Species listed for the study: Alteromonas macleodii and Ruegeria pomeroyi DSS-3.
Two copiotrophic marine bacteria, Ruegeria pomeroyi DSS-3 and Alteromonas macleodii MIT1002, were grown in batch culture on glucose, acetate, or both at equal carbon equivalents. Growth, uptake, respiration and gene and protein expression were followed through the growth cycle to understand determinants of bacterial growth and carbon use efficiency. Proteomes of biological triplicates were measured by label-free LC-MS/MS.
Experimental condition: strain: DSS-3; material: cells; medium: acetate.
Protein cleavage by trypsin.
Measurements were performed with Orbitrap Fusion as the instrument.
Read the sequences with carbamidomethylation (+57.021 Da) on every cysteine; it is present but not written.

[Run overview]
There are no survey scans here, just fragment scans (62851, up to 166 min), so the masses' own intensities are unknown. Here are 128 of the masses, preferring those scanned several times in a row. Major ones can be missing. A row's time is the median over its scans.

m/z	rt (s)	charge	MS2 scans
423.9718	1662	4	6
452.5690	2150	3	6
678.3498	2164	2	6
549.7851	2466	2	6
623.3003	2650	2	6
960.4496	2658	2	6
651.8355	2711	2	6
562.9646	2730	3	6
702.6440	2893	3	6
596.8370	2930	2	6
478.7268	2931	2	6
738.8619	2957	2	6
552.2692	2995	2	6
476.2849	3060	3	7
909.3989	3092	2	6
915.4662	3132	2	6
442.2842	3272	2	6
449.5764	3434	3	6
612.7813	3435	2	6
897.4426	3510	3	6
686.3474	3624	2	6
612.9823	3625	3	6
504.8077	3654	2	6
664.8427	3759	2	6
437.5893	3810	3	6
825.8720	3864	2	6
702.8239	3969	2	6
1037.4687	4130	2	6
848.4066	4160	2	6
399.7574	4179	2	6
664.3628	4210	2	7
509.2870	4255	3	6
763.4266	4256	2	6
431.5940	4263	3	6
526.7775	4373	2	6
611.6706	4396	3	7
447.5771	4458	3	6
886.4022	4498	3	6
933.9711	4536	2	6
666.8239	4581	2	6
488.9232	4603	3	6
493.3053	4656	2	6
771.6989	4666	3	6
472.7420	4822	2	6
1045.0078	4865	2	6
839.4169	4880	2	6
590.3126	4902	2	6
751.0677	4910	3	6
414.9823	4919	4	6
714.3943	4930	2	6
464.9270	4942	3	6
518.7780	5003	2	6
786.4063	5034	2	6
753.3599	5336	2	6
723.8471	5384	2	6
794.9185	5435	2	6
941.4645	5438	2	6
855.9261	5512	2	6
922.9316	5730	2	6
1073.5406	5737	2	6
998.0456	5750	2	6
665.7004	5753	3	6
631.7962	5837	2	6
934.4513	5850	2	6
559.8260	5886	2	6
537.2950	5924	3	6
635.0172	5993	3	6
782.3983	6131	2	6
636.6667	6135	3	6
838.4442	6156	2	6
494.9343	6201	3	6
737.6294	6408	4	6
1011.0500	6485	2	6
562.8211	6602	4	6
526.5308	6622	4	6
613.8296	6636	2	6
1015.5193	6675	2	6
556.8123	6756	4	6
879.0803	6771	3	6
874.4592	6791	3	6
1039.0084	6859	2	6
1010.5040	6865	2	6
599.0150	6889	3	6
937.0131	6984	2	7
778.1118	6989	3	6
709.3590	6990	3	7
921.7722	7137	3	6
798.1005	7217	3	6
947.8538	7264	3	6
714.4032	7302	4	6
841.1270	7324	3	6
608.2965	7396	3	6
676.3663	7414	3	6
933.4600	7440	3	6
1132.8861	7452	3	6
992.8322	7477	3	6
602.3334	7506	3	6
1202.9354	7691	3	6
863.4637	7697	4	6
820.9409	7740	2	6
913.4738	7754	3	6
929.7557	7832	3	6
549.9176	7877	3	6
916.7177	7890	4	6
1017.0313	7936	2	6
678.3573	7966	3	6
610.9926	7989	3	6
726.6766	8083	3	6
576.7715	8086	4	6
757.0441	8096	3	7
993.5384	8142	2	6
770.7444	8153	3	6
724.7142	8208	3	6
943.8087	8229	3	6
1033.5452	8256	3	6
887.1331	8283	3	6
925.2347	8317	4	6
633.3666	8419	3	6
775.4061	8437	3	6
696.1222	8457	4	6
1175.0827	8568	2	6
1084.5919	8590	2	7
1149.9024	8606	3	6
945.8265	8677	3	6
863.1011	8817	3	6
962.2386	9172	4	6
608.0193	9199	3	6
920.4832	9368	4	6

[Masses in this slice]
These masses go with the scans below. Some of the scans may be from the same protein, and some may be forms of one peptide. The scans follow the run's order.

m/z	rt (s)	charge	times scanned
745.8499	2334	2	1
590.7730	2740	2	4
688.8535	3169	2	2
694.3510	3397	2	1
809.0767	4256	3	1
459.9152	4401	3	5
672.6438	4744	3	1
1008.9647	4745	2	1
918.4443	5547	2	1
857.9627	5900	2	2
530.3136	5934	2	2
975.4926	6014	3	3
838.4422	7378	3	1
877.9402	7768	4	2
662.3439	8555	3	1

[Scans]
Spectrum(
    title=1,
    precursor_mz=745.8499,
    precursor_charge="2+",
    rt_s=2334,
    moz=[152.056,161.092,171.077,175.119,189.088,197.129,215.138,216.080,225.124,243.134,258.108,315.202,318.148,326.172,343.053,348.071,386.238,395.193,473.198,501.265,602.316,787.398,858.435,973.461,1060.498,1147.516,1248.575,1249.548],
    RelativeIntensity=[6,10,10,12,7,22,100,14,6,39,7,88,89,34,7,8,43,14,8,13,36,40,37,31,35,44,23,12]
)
Peak annotations:
* 161.09 = internal TS-CO
* 171.08 = internal TS-H2O
* 189.09 = internal TS
* 215.14 = a2
* 225.12 = b2-H2O
* 243.13 = b2
* 315.20 = y3
* 326.17 = b3-H2O
* 386.24 = y4
* 501.27 = y5
* 602.32 = y6
* 787.40 = y8
* 858.44 = y9
* 973.46 = y10
* 1060.50 = y11
* 1147.52 = y12
* 1248.58 = y13
Likeliest peptide: ELTSSDAGQTDAPAK
Confidence in the match: 99%
Protein: Dynamin N-terminal domain-containing protein (SPO1069, Q5LUI5)

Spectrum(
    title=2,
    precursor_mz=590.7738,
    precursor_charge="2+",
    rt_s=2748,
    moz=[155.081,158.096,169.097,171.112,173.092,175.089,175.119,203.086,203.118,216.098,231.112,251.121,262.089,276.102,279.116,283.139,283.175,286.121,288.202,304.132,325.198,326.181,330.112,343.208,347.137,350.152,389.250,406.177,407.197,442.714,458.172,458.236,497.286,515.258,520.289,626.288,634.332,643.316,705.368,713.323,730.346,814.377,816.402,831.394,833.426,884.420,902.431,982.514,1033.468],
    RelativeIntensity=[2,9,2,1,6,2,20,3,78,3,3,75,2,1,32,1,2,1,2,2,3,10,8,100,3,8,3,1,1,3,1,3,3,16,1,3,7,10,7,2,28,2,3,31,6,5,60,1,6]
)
Peak annotations:
* 155.08 = internal AT-H2O
* 169.10 = internal PA
* 173.09 = internal AT
* 175.09 = internal MA-CO
* 175.12 = y1
* 203.09 = internal MA
* 216.10 = internal SQ
* 251.12 = a2
* 279.12 = b2
* 286.12 = internal MAT-H2O
* 304.13 = internal MAT
* 325.20 = y3-H2O
* 326.18 = y3-NH3
* 343.21 = y3
* 350.15 = b3
* 407.20 = y8-H2O(2+)
* 442.71 = y9-H2O(2+)
* 458.24 = y4
* 515.26 = y5
* 626.29 = y6-NH3
* 643.32 = y6
* 713.32 = y7-NH3
* 730.35 = y7
* 831.39 = y8
* 884.42 = y9-H2O
* 902.43 = y9
* 1033.47 = y10
Likeliest peptide: FMATSQGDPAR
Confidence in the match: 99%
Protein: DNA-binding transcriptional regulator NtrC (ntrC, Q5LRN8)

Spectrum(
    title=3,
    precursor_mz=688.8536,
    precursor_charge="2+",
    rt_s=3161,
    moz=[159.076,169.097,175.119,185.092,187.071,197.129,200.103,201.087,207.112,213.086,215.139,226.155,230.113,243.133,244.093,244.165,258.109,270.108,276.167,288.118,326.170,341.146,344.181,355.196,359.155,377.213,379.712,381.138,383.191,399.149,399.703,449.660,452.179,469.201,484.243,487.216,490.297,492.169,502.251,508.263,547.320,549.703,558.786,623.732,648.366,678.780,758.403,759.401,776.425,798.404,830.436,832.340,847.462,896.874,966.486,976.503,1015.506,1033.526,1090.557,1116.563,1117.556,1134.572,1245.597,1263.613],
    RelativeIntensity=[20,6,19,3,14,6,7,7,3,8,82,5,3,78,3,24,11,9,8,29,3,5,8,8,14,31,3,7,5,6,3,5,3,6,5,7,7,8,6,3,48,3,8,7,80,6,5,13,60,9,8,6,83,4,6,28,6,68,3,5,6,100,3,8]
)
Peak annotations:
* 159.08 = internal TG
* 175.12 = y1
* 187.07 = internal GE
* 200.10 = internal AQ
* 201.09 = internal EA
* 215.14 = a2
* 230.11 = internal QT
* 243.13 = b2
* 258.11 = internal GEA
* 270.11 = internal ETG-H2O
* 276.17 = y2
* 288.12 = internal ETG
* 326.17 = b3-H2O
* 344.18 = b3
* 359.16 = internal TGEA
* 377.21 = y3
* 379.71 = y7-H2O(2+)
* 383.19 = b4-H2O
* 490.30 = y4
* 508.26 = y10-H2O(2+)
* 547.32 = y5
* 558.79 = y11-H2O(2+)
* 648.37 = y6
* 759.40 = y7-NH3
* 776.43 = y7
* 830.44 = y8-NH3
* 847.46 = y8
* 976.50 = y9
* 1015.51 = y10-H2O
* 1033.53 = y10
* 1116.56 = y11-H2O
* 1117.56 = y11-NH3
* 1134.57 = y11
* 1245.60 = y12-H2O
* 1263.61 = y12
Likeliest peptide: LETGEAQTGLTTR
Confidence in the match: 99%
Protein: ABC transporter, periplasmic substrate-binding protein, putative (SPO1552, Q5LT62)

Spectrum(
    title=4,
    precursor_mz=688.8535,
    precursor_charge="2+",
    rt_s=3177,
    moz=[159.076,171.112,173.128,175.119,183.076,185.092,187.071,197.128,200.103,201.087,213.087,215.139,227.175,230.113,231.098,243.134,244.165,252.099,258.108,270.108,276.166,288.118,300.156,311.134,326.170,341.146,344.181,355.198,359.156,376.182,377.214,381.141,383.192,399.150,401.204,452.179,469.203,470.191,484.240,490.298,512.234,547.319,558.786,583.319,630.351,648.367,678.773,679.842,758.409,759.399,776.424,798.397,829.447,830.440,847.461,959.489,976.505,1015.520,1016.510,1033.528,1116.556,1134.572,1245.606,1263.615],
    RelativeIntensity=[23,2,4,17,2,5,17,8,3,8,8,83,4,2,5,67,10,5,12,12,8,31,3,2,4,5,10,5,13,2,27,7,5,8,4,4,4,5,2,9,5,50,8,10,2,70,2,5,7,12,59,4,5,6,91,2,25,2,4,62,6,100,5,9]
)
The same precursor as scan 3 and at about the same time. Shared peaks include scan 3's y5, y6, y7, y8, y9, y10, y11 and y12.
Peak annotations:
* 159.08 = internal TG
* 171.11 = internal GL
* 175.12 = y1
* 183.08 = internal EA-H2O
* 187.07 = internal GE
* 200.10 = internal AQ
* 201.09 = internal EA
* 213.09 = internal ET-H2O
* 215.14 = a2
* 230.11 = internal QT
* 231.10 = internal ET
* 243.13 = b2
* 258.11 = internal GEA
* 270.11 = internal ETG-H2O
* 276.17 = y2
* 288.12 = internal ETG
* 326.17 = b3-H2O
* 344.18 = b3
* 359.16 = internal TGEA
* 377.21 = y3
* 383.19 = b4-H2O
* 401.20 = b4
* 490.30 = y4
* 512.23 = b5-H2O
* 547.32 = y5
* 558.79 = y11-H2O(2+)
* 630.35 = y6-H2O
* 648.37 = y6
* 679.84 = prec-H2O(2+)
* 758.41 = y7-H2O
* 759.40 = y7-NH3
* 776.42 = y7
* 829.45 = y8-H2O
* 830.44 = y8-NH3
* 847.46 = y8
* 976.51 = y9
* 1015.52 = y10-H2O
* 1033.53 = y10
* 1116.56 = y11-H2O
* 1134.57 = y11
* 1245.61 = y12-H2O
* 1263.62 = y12
Likeliest peptide: LETGEAQTGLTTR
Confidence in the match: 99%
Protein: ABC transporter, periplasmic substrate-binding protein, putative (SPO1552, Q5LT62)

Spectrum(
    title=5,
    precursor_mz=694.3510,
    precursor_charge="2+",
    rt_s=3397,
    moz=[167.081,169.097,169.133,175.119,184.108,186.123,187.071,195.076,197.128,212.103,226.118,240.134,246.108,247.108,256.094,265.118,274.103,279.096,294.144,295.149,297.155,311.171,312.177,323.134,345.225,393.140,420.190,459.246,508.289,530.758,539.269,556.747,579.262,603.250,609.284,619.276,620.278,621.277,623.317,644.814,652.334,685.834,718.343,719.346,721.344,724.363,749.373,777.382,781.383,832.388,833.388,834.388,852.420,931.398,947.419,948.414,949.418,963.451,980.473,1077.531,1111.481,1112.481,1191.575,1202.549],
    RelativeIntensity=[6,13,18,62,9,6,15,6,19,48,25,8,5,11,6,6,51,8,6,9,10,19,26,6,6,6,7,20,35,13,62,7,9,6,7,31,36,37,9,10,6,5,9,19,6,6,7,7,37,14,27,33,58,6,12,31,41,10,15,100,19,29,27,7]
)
Peak annotations:
* 169.13 = a2
* 175.12 = y1
* 184.11 = internal PN-CO
* 197.13 = b2
* 212.10 = internal PN
* 226.12 = internal PQ
* 256.09 = internal GTD-H2O
* 274.10 = internal GTD
* 279.10 = internal DY
* 294.14 = b3-NH3
* 297.16 = internal PQA
* 311.17 = b3
* 345.23 = y3
* 508.29 = y4
* 530.76 = y10-NH3(2+)
* 539.27 = y10(2+)
* 623.32 = y5
* 644.81 = y12(2+)
* 685.83 = prec-NH3(2+)
* 724.36 = y6
* 781.38 = y7
* 852.42 = y8
* 963.45 = y9-NH3
* 980.47 = y9
* 1077.53 = y10
* 1191.58 = y11
Likeliest peptide: VPNPQAGTDYAVR
Confidence in the match: 99%
Protein: NADPH-dependent 7-cyano-7-deazaguanine reductase (queF, Q5LM10)

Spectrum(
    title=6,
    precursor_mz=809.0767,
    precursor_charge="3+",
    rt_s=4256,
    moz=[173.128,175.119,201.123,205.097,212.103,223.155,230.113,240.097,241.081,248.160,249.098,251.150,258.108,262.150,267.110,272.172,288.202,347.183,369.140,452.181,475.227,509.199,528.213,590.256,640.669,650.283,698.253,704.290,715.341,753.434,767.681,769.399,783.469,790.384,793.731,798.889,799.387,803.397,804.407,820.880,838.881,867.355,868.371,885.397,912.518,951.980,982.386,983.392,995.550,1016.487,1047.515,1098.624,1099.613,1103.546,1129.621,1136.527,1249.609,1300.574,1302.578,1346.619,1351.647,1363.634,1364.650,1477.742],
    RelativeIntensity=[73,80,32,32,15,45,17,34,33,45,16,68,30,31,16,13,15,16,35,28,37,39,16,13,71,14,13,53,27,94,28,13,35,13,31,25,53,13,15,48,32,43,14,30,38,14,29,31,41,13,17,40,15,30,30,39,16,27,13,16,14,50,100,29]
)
Peak annotations:
* 173.13 = a2
* 175.12 = y1
* 201.12 = b2
* 769.40 = y14(2+)
* 783.47 = y7
* 820.88 = b15(2+)
* 885.40 = b16(2+)
* 951.98 = y17-NH3(2+)
* 995.55 = y9
* 1103.55 = y20-NH3(2+)
Likeliest peptide: TVSSEPREEGAERPDELPLVGR picked at isotope +2
Confidence in the match: 90%
Protein: DNA-binding transcriptional regulator NtrC (ntrC, Q5LRN8)

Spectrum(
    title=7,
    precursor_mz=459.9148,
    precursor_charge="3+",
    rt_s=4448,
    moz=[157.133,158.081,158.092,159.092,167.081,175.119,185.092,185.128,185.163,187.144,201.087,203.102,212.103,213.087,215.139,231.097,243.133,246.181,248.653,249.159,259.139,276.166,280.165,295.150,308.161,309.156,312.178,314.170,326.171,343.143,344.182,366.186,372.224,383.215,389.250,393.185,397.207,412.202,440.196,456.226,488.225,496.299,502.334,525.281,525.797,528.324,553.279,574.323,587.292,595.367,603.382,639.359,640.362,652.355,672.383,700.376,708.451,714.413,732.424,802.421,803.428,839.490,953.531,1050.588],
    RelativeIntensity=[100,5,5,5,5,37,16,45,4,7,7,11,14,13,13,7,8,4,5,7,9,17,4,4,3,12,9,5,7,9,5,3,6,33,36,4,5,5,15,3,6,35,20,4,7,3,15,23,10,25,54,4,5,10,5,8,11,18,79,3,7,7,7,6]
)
Peak annotations: no ion series assigned
Likeliest peptide: none found

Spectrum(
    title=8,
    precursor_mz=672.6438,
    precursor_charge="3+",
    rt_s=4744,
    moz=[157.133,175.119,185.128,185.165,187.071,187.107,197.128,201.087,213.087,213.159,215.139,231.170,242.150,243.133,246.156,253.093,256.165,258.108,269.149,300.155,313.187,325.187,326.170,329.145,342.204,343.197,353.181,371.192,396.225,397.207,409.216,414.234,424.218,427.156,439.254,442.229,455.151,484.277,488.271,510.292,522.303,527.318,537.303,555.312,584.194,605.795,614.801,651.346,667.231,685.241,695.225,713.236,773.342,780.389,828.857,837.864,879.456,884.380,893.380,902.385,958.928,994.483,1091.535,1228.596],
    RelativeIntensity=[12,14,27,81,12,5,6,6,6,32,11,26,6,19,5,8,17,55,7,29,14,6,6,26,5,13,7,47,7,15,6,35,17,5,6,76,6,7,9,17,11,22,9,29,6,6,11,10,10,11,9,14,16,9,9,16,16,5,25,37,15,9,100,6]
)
Peak annotations:
* 175.12 = y1
* 185.17 = a2
* 213.16 = b2
* 246.16 = y2
* 342.20 = b3
* 409.22 = y3
* 455.15 = internal SDDH
* 522.30 = y4
* 605.80 = y10-H2O(2+)
* 614.80 = y10(2+)
* 651.35 = y5
* 773.34 = y13(2+)
* 780.39 = y6
* 828.86 = y14-H2O(2+)
* 837.86 = y14(2+)
* 879.46 = y7
* 893.38 = y15-H2O(2+)
* 902.39 = y15(2+)
* 958.93 = y16(2+)
* 994.48 = y8
* 1091.54 = y9
* 1228.60 = y10
Likeliest peptide: VLEESDDHPDVEELYAR
Confidence in the match: 99%
Protein: Ferric uptake regulation protein (mur, Q5LQL1)

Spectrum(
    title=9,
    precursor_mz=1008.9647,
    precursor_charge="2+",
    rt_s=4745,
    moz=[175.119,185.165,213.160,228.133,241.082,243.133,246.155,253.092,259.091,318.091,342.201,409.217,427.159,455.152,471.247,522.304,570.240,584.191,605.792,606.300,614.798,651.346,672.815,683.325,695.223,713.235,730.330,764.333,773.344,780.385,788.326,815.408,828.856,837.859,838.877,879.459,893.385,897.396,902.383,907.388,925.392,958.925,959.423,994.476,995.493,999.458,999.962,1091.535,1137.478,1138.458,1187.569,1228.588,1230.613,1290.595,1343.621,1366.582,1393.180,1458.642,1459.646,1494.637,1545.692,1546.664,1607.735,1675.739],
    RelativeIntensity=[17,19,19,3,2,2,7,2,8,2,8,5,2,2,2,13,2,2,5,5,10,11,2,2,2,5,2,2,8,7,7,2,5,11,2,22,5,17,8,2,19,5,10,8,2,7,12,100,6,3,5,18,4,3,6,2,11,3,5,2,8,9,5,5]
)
Peak annotations:
* 175.12 = y1
* 185.17 = a2
* 213.16 = b2
* 241.08 = internal EE-H2O
* 243.13 = internal LE
* 246.16 = y2
* 253.09 = internal DH
* 259.09 = internal EE
* 318.09 = internal SDD
* 342.20 = b3
* 409.22 = y3
* 455.15 = internal SDDH
* 471.25 = b4
* 522.30 = y4
* 570.24 = internal PDVEE
* 605.79 = y10-H2O(2+)
* 606.30 = y10-NH3(2+)
* 614.80 = y10(2+)
* 651.35 = y5
* 683.33 = internal PDVEEL
* 764.33 = y13-H2O(2+)
* 773.34 = y13(2+)
* 780.39 = y6
* 788.33 = b7
* 828.86 = y14-H2O(2+)
* 837.86 = y14(2+)
* 879.46 = y7
* 893.39 = y15-H2O(2+)
* 897.40 = a8
* 902.38 = y15(2+)
* 907.39 = b8-H2O
* 925.39 = b8
* 958.93 = y16(2+)
* 959.42 = y16(2+)+i
* 994.48 = y8
* 999.46 = prec-H2O(2+)
* 999.96 = prec-NH3(2+)
* 1091.54 = y9
* 1137.48 = b10
* 1228.59 = y10
* 1343.62 = y11
* 1458.64 = y12
* 1459.65 = y12+i
* 1494.64 = b13
* 1545.69 = y13
* 1607.74 = b14
Likeliest peptide: VLEESDDHPDVEELYAR picked at isotope +1
Confidence in the match: 99%
Protein: Ferric uptake regulation protein (mur, Q5LQL1)

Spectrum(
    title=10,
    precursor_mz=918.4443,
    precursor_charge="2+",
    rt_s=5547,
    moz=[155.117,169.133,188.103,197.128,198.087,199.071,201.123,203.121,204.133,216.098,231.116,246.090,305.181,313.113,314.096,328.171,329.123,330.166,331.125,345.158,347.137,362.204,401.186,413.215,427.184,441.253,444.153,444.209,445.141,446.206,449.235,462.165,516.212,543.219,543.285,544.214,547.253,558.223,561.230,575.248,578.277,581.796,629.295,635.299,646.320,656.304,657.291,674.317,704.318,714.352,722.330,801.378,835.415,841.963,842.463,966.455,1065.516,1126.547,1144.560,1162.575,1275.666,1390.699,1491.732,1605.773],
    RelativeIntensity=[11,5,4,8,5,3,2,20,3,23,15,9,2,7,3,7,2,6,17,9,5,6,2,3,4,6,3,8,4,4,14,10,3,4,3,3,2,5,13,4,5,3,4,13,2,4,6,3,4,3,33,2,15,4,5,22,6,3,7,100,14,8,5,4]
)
Peak annotations:
* 169.13 = internal PV-CO
* 188.10 = internal NT-CO
* 197.13 = internal PV
* 198.09 = internal NT-H2O
* 201.12 = internal IS
* 203.12 = a2
* 204.13 = y2
* 216.10 = internal NT
* 231.12 = b2
* 246.09 = internal MN
* 305.18 = y3
* 313.11 = internal NTD-H2O
* 328.17 = internal PVM
* 330.17 = internal TDL
* 331.13 = internal NTD
* 345.16 = b3
* 347.14 = internal MNT
* 362.20 = y4
* 441.25 = internal LPVM
* 444.21 = internal NTDL
* 446.21 = b4
* 449.24 = y5
* 462.17 = internal MNTD
* 543.22 = b5-H2O
* 561.23 = b5
* 578.28 = y6
* 581.80 = y12(2+)
* 635.30 = y7
* 646.32 = a6
* 656.30 = b6-H2O
* 657.29 = b6-NH3
* 674.32 = b6
* 704.32 = y8-H2O
* 722.33 = y8
* 835.42 = y9
* 966.46 = y10
* 1065.52 = y11
* 1144.56 = y12-H2O
* 1162.58 = y12
* 1275.67 = y13
* 1491.73 = y15
* 1605.77 = y16
Likeliest peptide: VMNTDLPVMISGESGTGK
Confidence in the match: 99%
Protein: DNA-binding transcriptional regulator NtrC (ntrC, Q5LRN8)

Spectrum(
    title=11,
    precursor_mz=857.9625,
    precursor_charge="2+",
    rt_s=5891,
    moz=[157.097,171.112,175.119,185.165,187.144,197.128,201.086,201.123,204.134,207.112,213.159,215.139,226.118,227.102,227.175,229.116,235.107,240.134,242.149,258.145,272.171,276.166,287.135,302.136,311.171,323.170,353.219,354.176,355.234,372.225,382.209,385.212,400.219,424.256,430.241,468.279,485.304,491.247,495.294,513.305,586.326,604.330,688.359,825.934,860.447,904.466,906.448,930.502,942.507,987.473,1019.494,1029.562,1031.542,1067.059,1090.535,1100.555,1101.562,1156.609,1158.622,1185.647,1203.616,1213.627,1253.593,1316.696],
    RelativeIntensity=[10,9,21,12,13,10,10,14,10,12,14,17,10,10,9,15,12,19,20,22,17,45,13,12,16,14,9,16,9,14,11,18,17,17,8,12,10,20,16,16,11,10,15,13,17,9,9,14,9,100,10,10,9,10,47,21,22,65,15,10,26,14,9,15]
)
Peak annotations:
* 175.12 = y1
* 185.17 = a2
* 213.16 = b2
* 276.17 = y2
* 688.36 = y6
* 987.47 = y9
* 1100.56 = y10
* 1101.56 = y10+i
Likeliest peptide: VLTSTLLPSDLSPDTR
Confidence in the match: 90%
Protein: ABC transporter, periplasmic substrate-binding protein, putative (SPO1552, Q5LT62)

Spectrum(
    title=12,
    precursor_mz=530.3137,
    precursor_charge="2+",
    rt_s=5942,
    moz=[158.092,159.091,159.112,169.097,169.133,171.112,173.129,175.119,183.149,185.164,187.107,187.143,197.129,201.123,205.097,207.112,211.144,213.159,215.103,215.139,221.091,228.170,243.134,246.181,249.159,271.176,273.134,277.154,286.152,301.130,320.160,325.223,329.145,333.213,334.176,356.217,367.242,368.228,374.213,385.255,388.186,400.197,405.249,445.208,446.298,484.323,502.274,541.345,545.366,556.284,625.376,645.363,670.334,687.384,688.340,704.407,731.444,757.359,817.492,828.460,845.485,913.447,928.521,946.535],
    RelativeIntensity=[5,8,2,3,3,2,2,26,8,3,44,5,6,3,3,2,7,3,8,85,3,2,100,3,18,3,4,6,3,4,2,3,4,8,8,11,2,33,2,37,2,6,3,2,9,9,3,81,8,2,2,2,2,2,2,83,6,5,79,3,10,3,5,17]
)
Peak annotations:
* 158.09 = y1-NH3
* 169.13 = internal VP-CO
* 175.12 = y1
* 183.15 = internal PI-CO
* 197.13 = internal VP
* 211.14 = internal PI
* 215.14 = a2
* 221.09 = internal YG
* 243.13 = b2
* 249.16 = internal LY-CO
* 271.18 = y5(2+)
* 277.15 = internal LY
* 320.16 = internal YGV
* 334.18 = internal LYG
* 356.22 = b3
* 367.24 = y3-H2O
* 368.23 = y3-NH3
* 385.26 = y3
* 484.32 = y4
* 541.35 = y5
* 687.38 = y6-NH3
* 704.41 = y6
* 817.49 = y7
* 928.52 = y8-H2O
* 946.54 = y8
Likeliest peptide: LELYGVPIR
Confidence in the match: 99%
Protein: Ferric uptake regulation protein (mur, Q5LQL1)
Probable second peptide in the scan: DVNWVLSVK/2 at m/z 530.29, with b2 215.10, y2 246.18, b3 329.15, y3 333.21, y4 446.30, y5 545.37, y6 731.44, y7 845.49

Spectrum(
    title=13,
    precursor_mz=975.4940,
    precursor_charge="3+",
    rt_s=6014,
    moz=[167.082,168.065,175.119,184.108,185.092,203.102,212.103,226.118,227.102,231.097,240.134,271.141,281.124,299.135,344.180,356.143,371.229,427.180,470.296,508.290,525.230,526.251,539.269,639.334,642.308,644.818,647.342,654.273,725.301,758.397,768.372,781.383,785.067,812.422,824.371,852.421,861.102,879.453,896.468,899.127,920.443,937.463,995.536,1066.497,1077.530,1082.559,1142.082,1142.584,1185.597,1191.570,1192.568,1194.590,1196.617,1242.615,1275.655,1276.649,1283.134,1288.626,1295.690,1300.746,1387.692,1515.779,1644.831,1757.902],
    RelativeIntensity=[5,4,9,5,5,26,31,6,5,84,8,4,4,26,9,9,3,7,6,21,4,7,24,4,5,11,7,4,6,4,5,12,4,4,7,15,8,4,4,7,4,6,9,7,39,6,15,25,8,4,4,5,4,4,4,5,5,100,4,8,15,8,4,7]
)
Relative to scan 5, this peptide measures about 1536.77 Da heavier. The peaks in common include that scan's y1, y4, y7, y8, y10, y10(2+), y11 and y12(2+).
Peak annotations:
* 167.08 = internal SP-H2O
* 175.12 = y1
* 184.11 = internal PN-CO
* 185.09 = internal SP
* 203.10 = a2
* 212.10 = internal PN
* 226.12 = internal PQ
* 227.10 = internal PE
* 231.10 = b2
* 281.12 = internal PNS-H2O
* 299.14 = internal PNS
* 344.18 = b3
* 356.14 = internal PEE
* 371.23 = internal LEK
* 427.18 = internal PEEA
* 470.30 = internal VLEK
* 508.29 = y4
* 525.23 = internal PNSPE
* 526.25 = internal PEEAV
* 539.27 = y10(2+)
* 639.33 = internal PEEAVL
* 642.31 = b6
* 644.82 = y12(2+)
* 654.27 = internal PNSPEE
* 758.40 = y14(2+)
* 781.38 = y7
* 852.42 = y8
* 861.10 = y24(3+)
* 879.45 = y16(2+)
* 1077.53 = y10
* 1142.08 = y21(2+)
* 1142.58 = b22-H2O(2+)
* 1185.60 = y22(2+)
* 1191.57 = y11
* 1192.57 = y11+i
* 1242.62 = y23(2+)
* 1288.63 = y12
* 1387.69 = y13
* 1515.78 = y14
* 1644.83 = y15
* 1757.90 = y16
Likeliest peptide: TELPNSPEEAVLEKVPNPQAGTDYAVR
Confidence in the match: 99%
Protein: NADPH-dependent 7-cyano-7-deazaguanine reductase (queF, Q5LM10)

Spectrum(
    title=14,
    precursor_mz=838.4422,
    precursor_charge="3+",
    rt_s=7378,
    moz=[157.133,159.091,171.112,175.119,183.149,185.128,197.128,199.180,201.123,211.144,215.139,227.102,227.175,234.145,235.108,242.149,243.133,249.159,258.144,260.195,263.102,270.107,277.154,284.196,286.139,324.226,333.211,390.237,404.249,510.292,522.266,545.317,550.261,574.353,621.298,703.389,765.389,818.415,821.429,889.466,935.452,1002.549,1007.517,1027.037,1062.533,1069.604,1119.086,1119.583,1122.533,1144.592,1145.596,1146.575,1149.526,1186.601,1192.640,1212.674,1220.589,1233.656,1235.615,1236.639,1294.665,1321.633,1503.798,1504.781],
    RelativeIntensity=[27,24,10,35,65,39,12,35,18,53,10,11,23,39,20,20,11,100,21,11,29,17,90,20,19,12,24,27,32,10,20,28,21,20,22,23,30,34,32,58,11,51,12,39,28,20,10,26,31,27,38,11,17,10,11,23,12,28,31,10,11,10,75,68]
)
Peak annotations:
* 159.09 = imm(W)
* 175.12 = y1
* 249.16 = a2
* 258.14 = internal VTG
* 277.15 = b2
* 390.24 = b3
* 545.32 = y4
* 550.26 = internal PSEVH
* 1027.04 = y18(2+)
* 1062.53 = y19(2+)
* 1119.09 = y20(2+)
* 1119.58 = y20(2+)+i
* 1503.80 = y13
Likeliest peptide: YLIAPSEVHPIYNVTGVDWLAR
Confidence in the match: 90%
Protein: ABC transporter, periplasmic substrate-binding protein, putative (SPO1552, Q5LT62)

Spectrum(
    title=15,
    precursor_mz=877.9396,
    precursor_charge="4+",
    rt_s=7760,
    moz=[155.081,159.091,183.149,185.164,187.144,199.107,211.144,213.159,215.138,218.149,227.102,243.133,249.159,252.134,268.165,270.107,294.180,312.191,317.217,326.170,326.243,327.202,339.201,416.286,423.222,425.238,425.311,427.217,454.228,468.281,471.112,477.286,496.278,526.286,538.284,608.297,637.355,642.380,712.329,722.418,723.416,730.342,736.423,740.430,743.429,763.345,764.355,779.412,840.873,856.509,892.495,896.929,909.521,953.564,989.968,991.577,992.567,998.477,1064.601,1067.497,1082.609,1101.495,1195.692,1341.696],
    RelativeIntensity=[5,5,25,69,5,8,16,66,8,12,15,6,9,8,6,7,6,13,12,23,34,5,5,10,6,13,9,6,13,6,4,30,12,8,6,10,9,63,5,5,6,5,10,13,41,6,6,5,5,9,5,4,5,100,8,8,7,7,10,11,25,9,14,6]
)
Peak annotations: no ion series assigned
Likeliest peptide: not identified

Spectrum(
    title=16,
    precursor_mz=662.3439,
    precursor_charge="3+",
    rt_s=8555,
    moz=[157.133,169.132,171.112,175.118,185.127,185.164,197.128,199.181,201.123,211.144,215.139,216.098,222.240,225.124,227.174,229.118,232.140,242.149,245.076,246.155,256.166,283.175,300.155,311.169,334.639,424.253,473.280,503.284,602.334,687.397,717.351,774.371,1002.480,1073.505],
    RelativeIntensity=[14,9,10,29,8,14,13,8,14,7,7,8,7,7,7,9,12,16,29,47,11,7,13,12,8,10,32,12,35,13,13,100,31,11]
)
Peak annotations:
* 157.13 = internal IA-CO
* 171.11 = internal IG
* 175.12 = y1
* 185.13 = internal IA
* 197.13 = internal TL-H2O
* 199.18 = internal LL-CO
* 201.12 = internal ID-CO
* 215.14 = internal TL
* 216.10 = b3
* 227.17 = internal LL
* 229.12 = internal ID
* 232.14 = y2
* 242.15 = internal LQ
* 245.08 = internal DE
* 300.16 = internal IAD
* 311.17 = b4-H2O
* 424.25 = b5-H2O
* 473.28 = y4
* 717.35 = y6
* 774.37 = y7
* 1002.48 = y9
* 1073.51 = y10
Likeliest peptide: GGTLLIDEIADIGDELQGR
Confidence in the match: 99%
Protein: DNA-binding transcriptional regulator NtrC (ntrC, Q5LRN8)

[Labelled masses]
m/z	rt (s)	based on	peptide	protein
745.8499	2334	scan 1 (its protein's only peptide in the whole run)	ELTSSDAGQTDAPAK	Dynamin N-terminal domain-containing protein (Q5LUI5) (rests on one peptide)
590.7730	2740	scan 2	FMATSQGDPAR	ntrC
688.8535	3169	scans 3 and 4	LETGEAQTGLTTR	ABC transporter, periplasmic substrate-binding protein, putative (Q5LT62)
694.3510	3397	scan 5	VPNPQAGTDYAVR	queF
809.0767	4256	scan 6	TVSSEPREEGAERPDELPLVGR picked at isotope +2	ntrC
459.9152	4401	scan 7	unassigned	-
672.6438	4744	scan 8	VLEESDDHPDVEELYAR	mur
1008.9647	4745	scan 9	VLEESDDHPDVEELYAR picked at isotope +1	mur
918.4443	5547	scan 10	VMNTDLPVMISGESGTGK	ntrC
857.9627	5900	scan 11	VLTSTLLPSDLSPDTR	ABC transporter, periplasmic substrate-binding protein, putative (Q5LT62)
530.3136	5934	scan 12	LELYGVPIR	mur
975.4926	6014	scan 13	TELPNSPEEAVLEKVPNPQAGTDYAVR	queF
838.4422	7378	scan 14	YLIAPSEVHPIYNVTGVDWLAR	ABC transporter, periplasmic substrate-binding protein, putative (Q5LT62)
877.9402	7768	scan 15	unassigned	-
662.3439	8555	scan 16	GGTLLIDEIADIGDELQGR	ntrC

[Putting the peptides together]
- Scans 2, 6, 10 and 16: 4 peptides of DNA-binding transcriptional regulator NtrC (ntrC, Q5LRN8). These scans cover residues 124-145, 159-176, 217-235 and 250-260 of its 457 residues.
- Scans 3, 4, 11 and 14: 3 peptides of ABC transporter, periplasmic substrate-binding protein, putative (SPO1552, Q5LT62). These scans cover residues 133-170 and 428-440 of its 444 residues.
- Scans 5 and 13: 2 peptides of NADPH-dependent 7-cyano-7-deazaguanine reductase (queF, Q5LM10). These scans cover residues 17-43 of its 155 residues.
- Scans 8, 9 and 12: 2 peptides of Ferric uptake regulation protein (mur, Q5LQL1). These scans cover residues 26-42 and 127-135 of its 137 residues.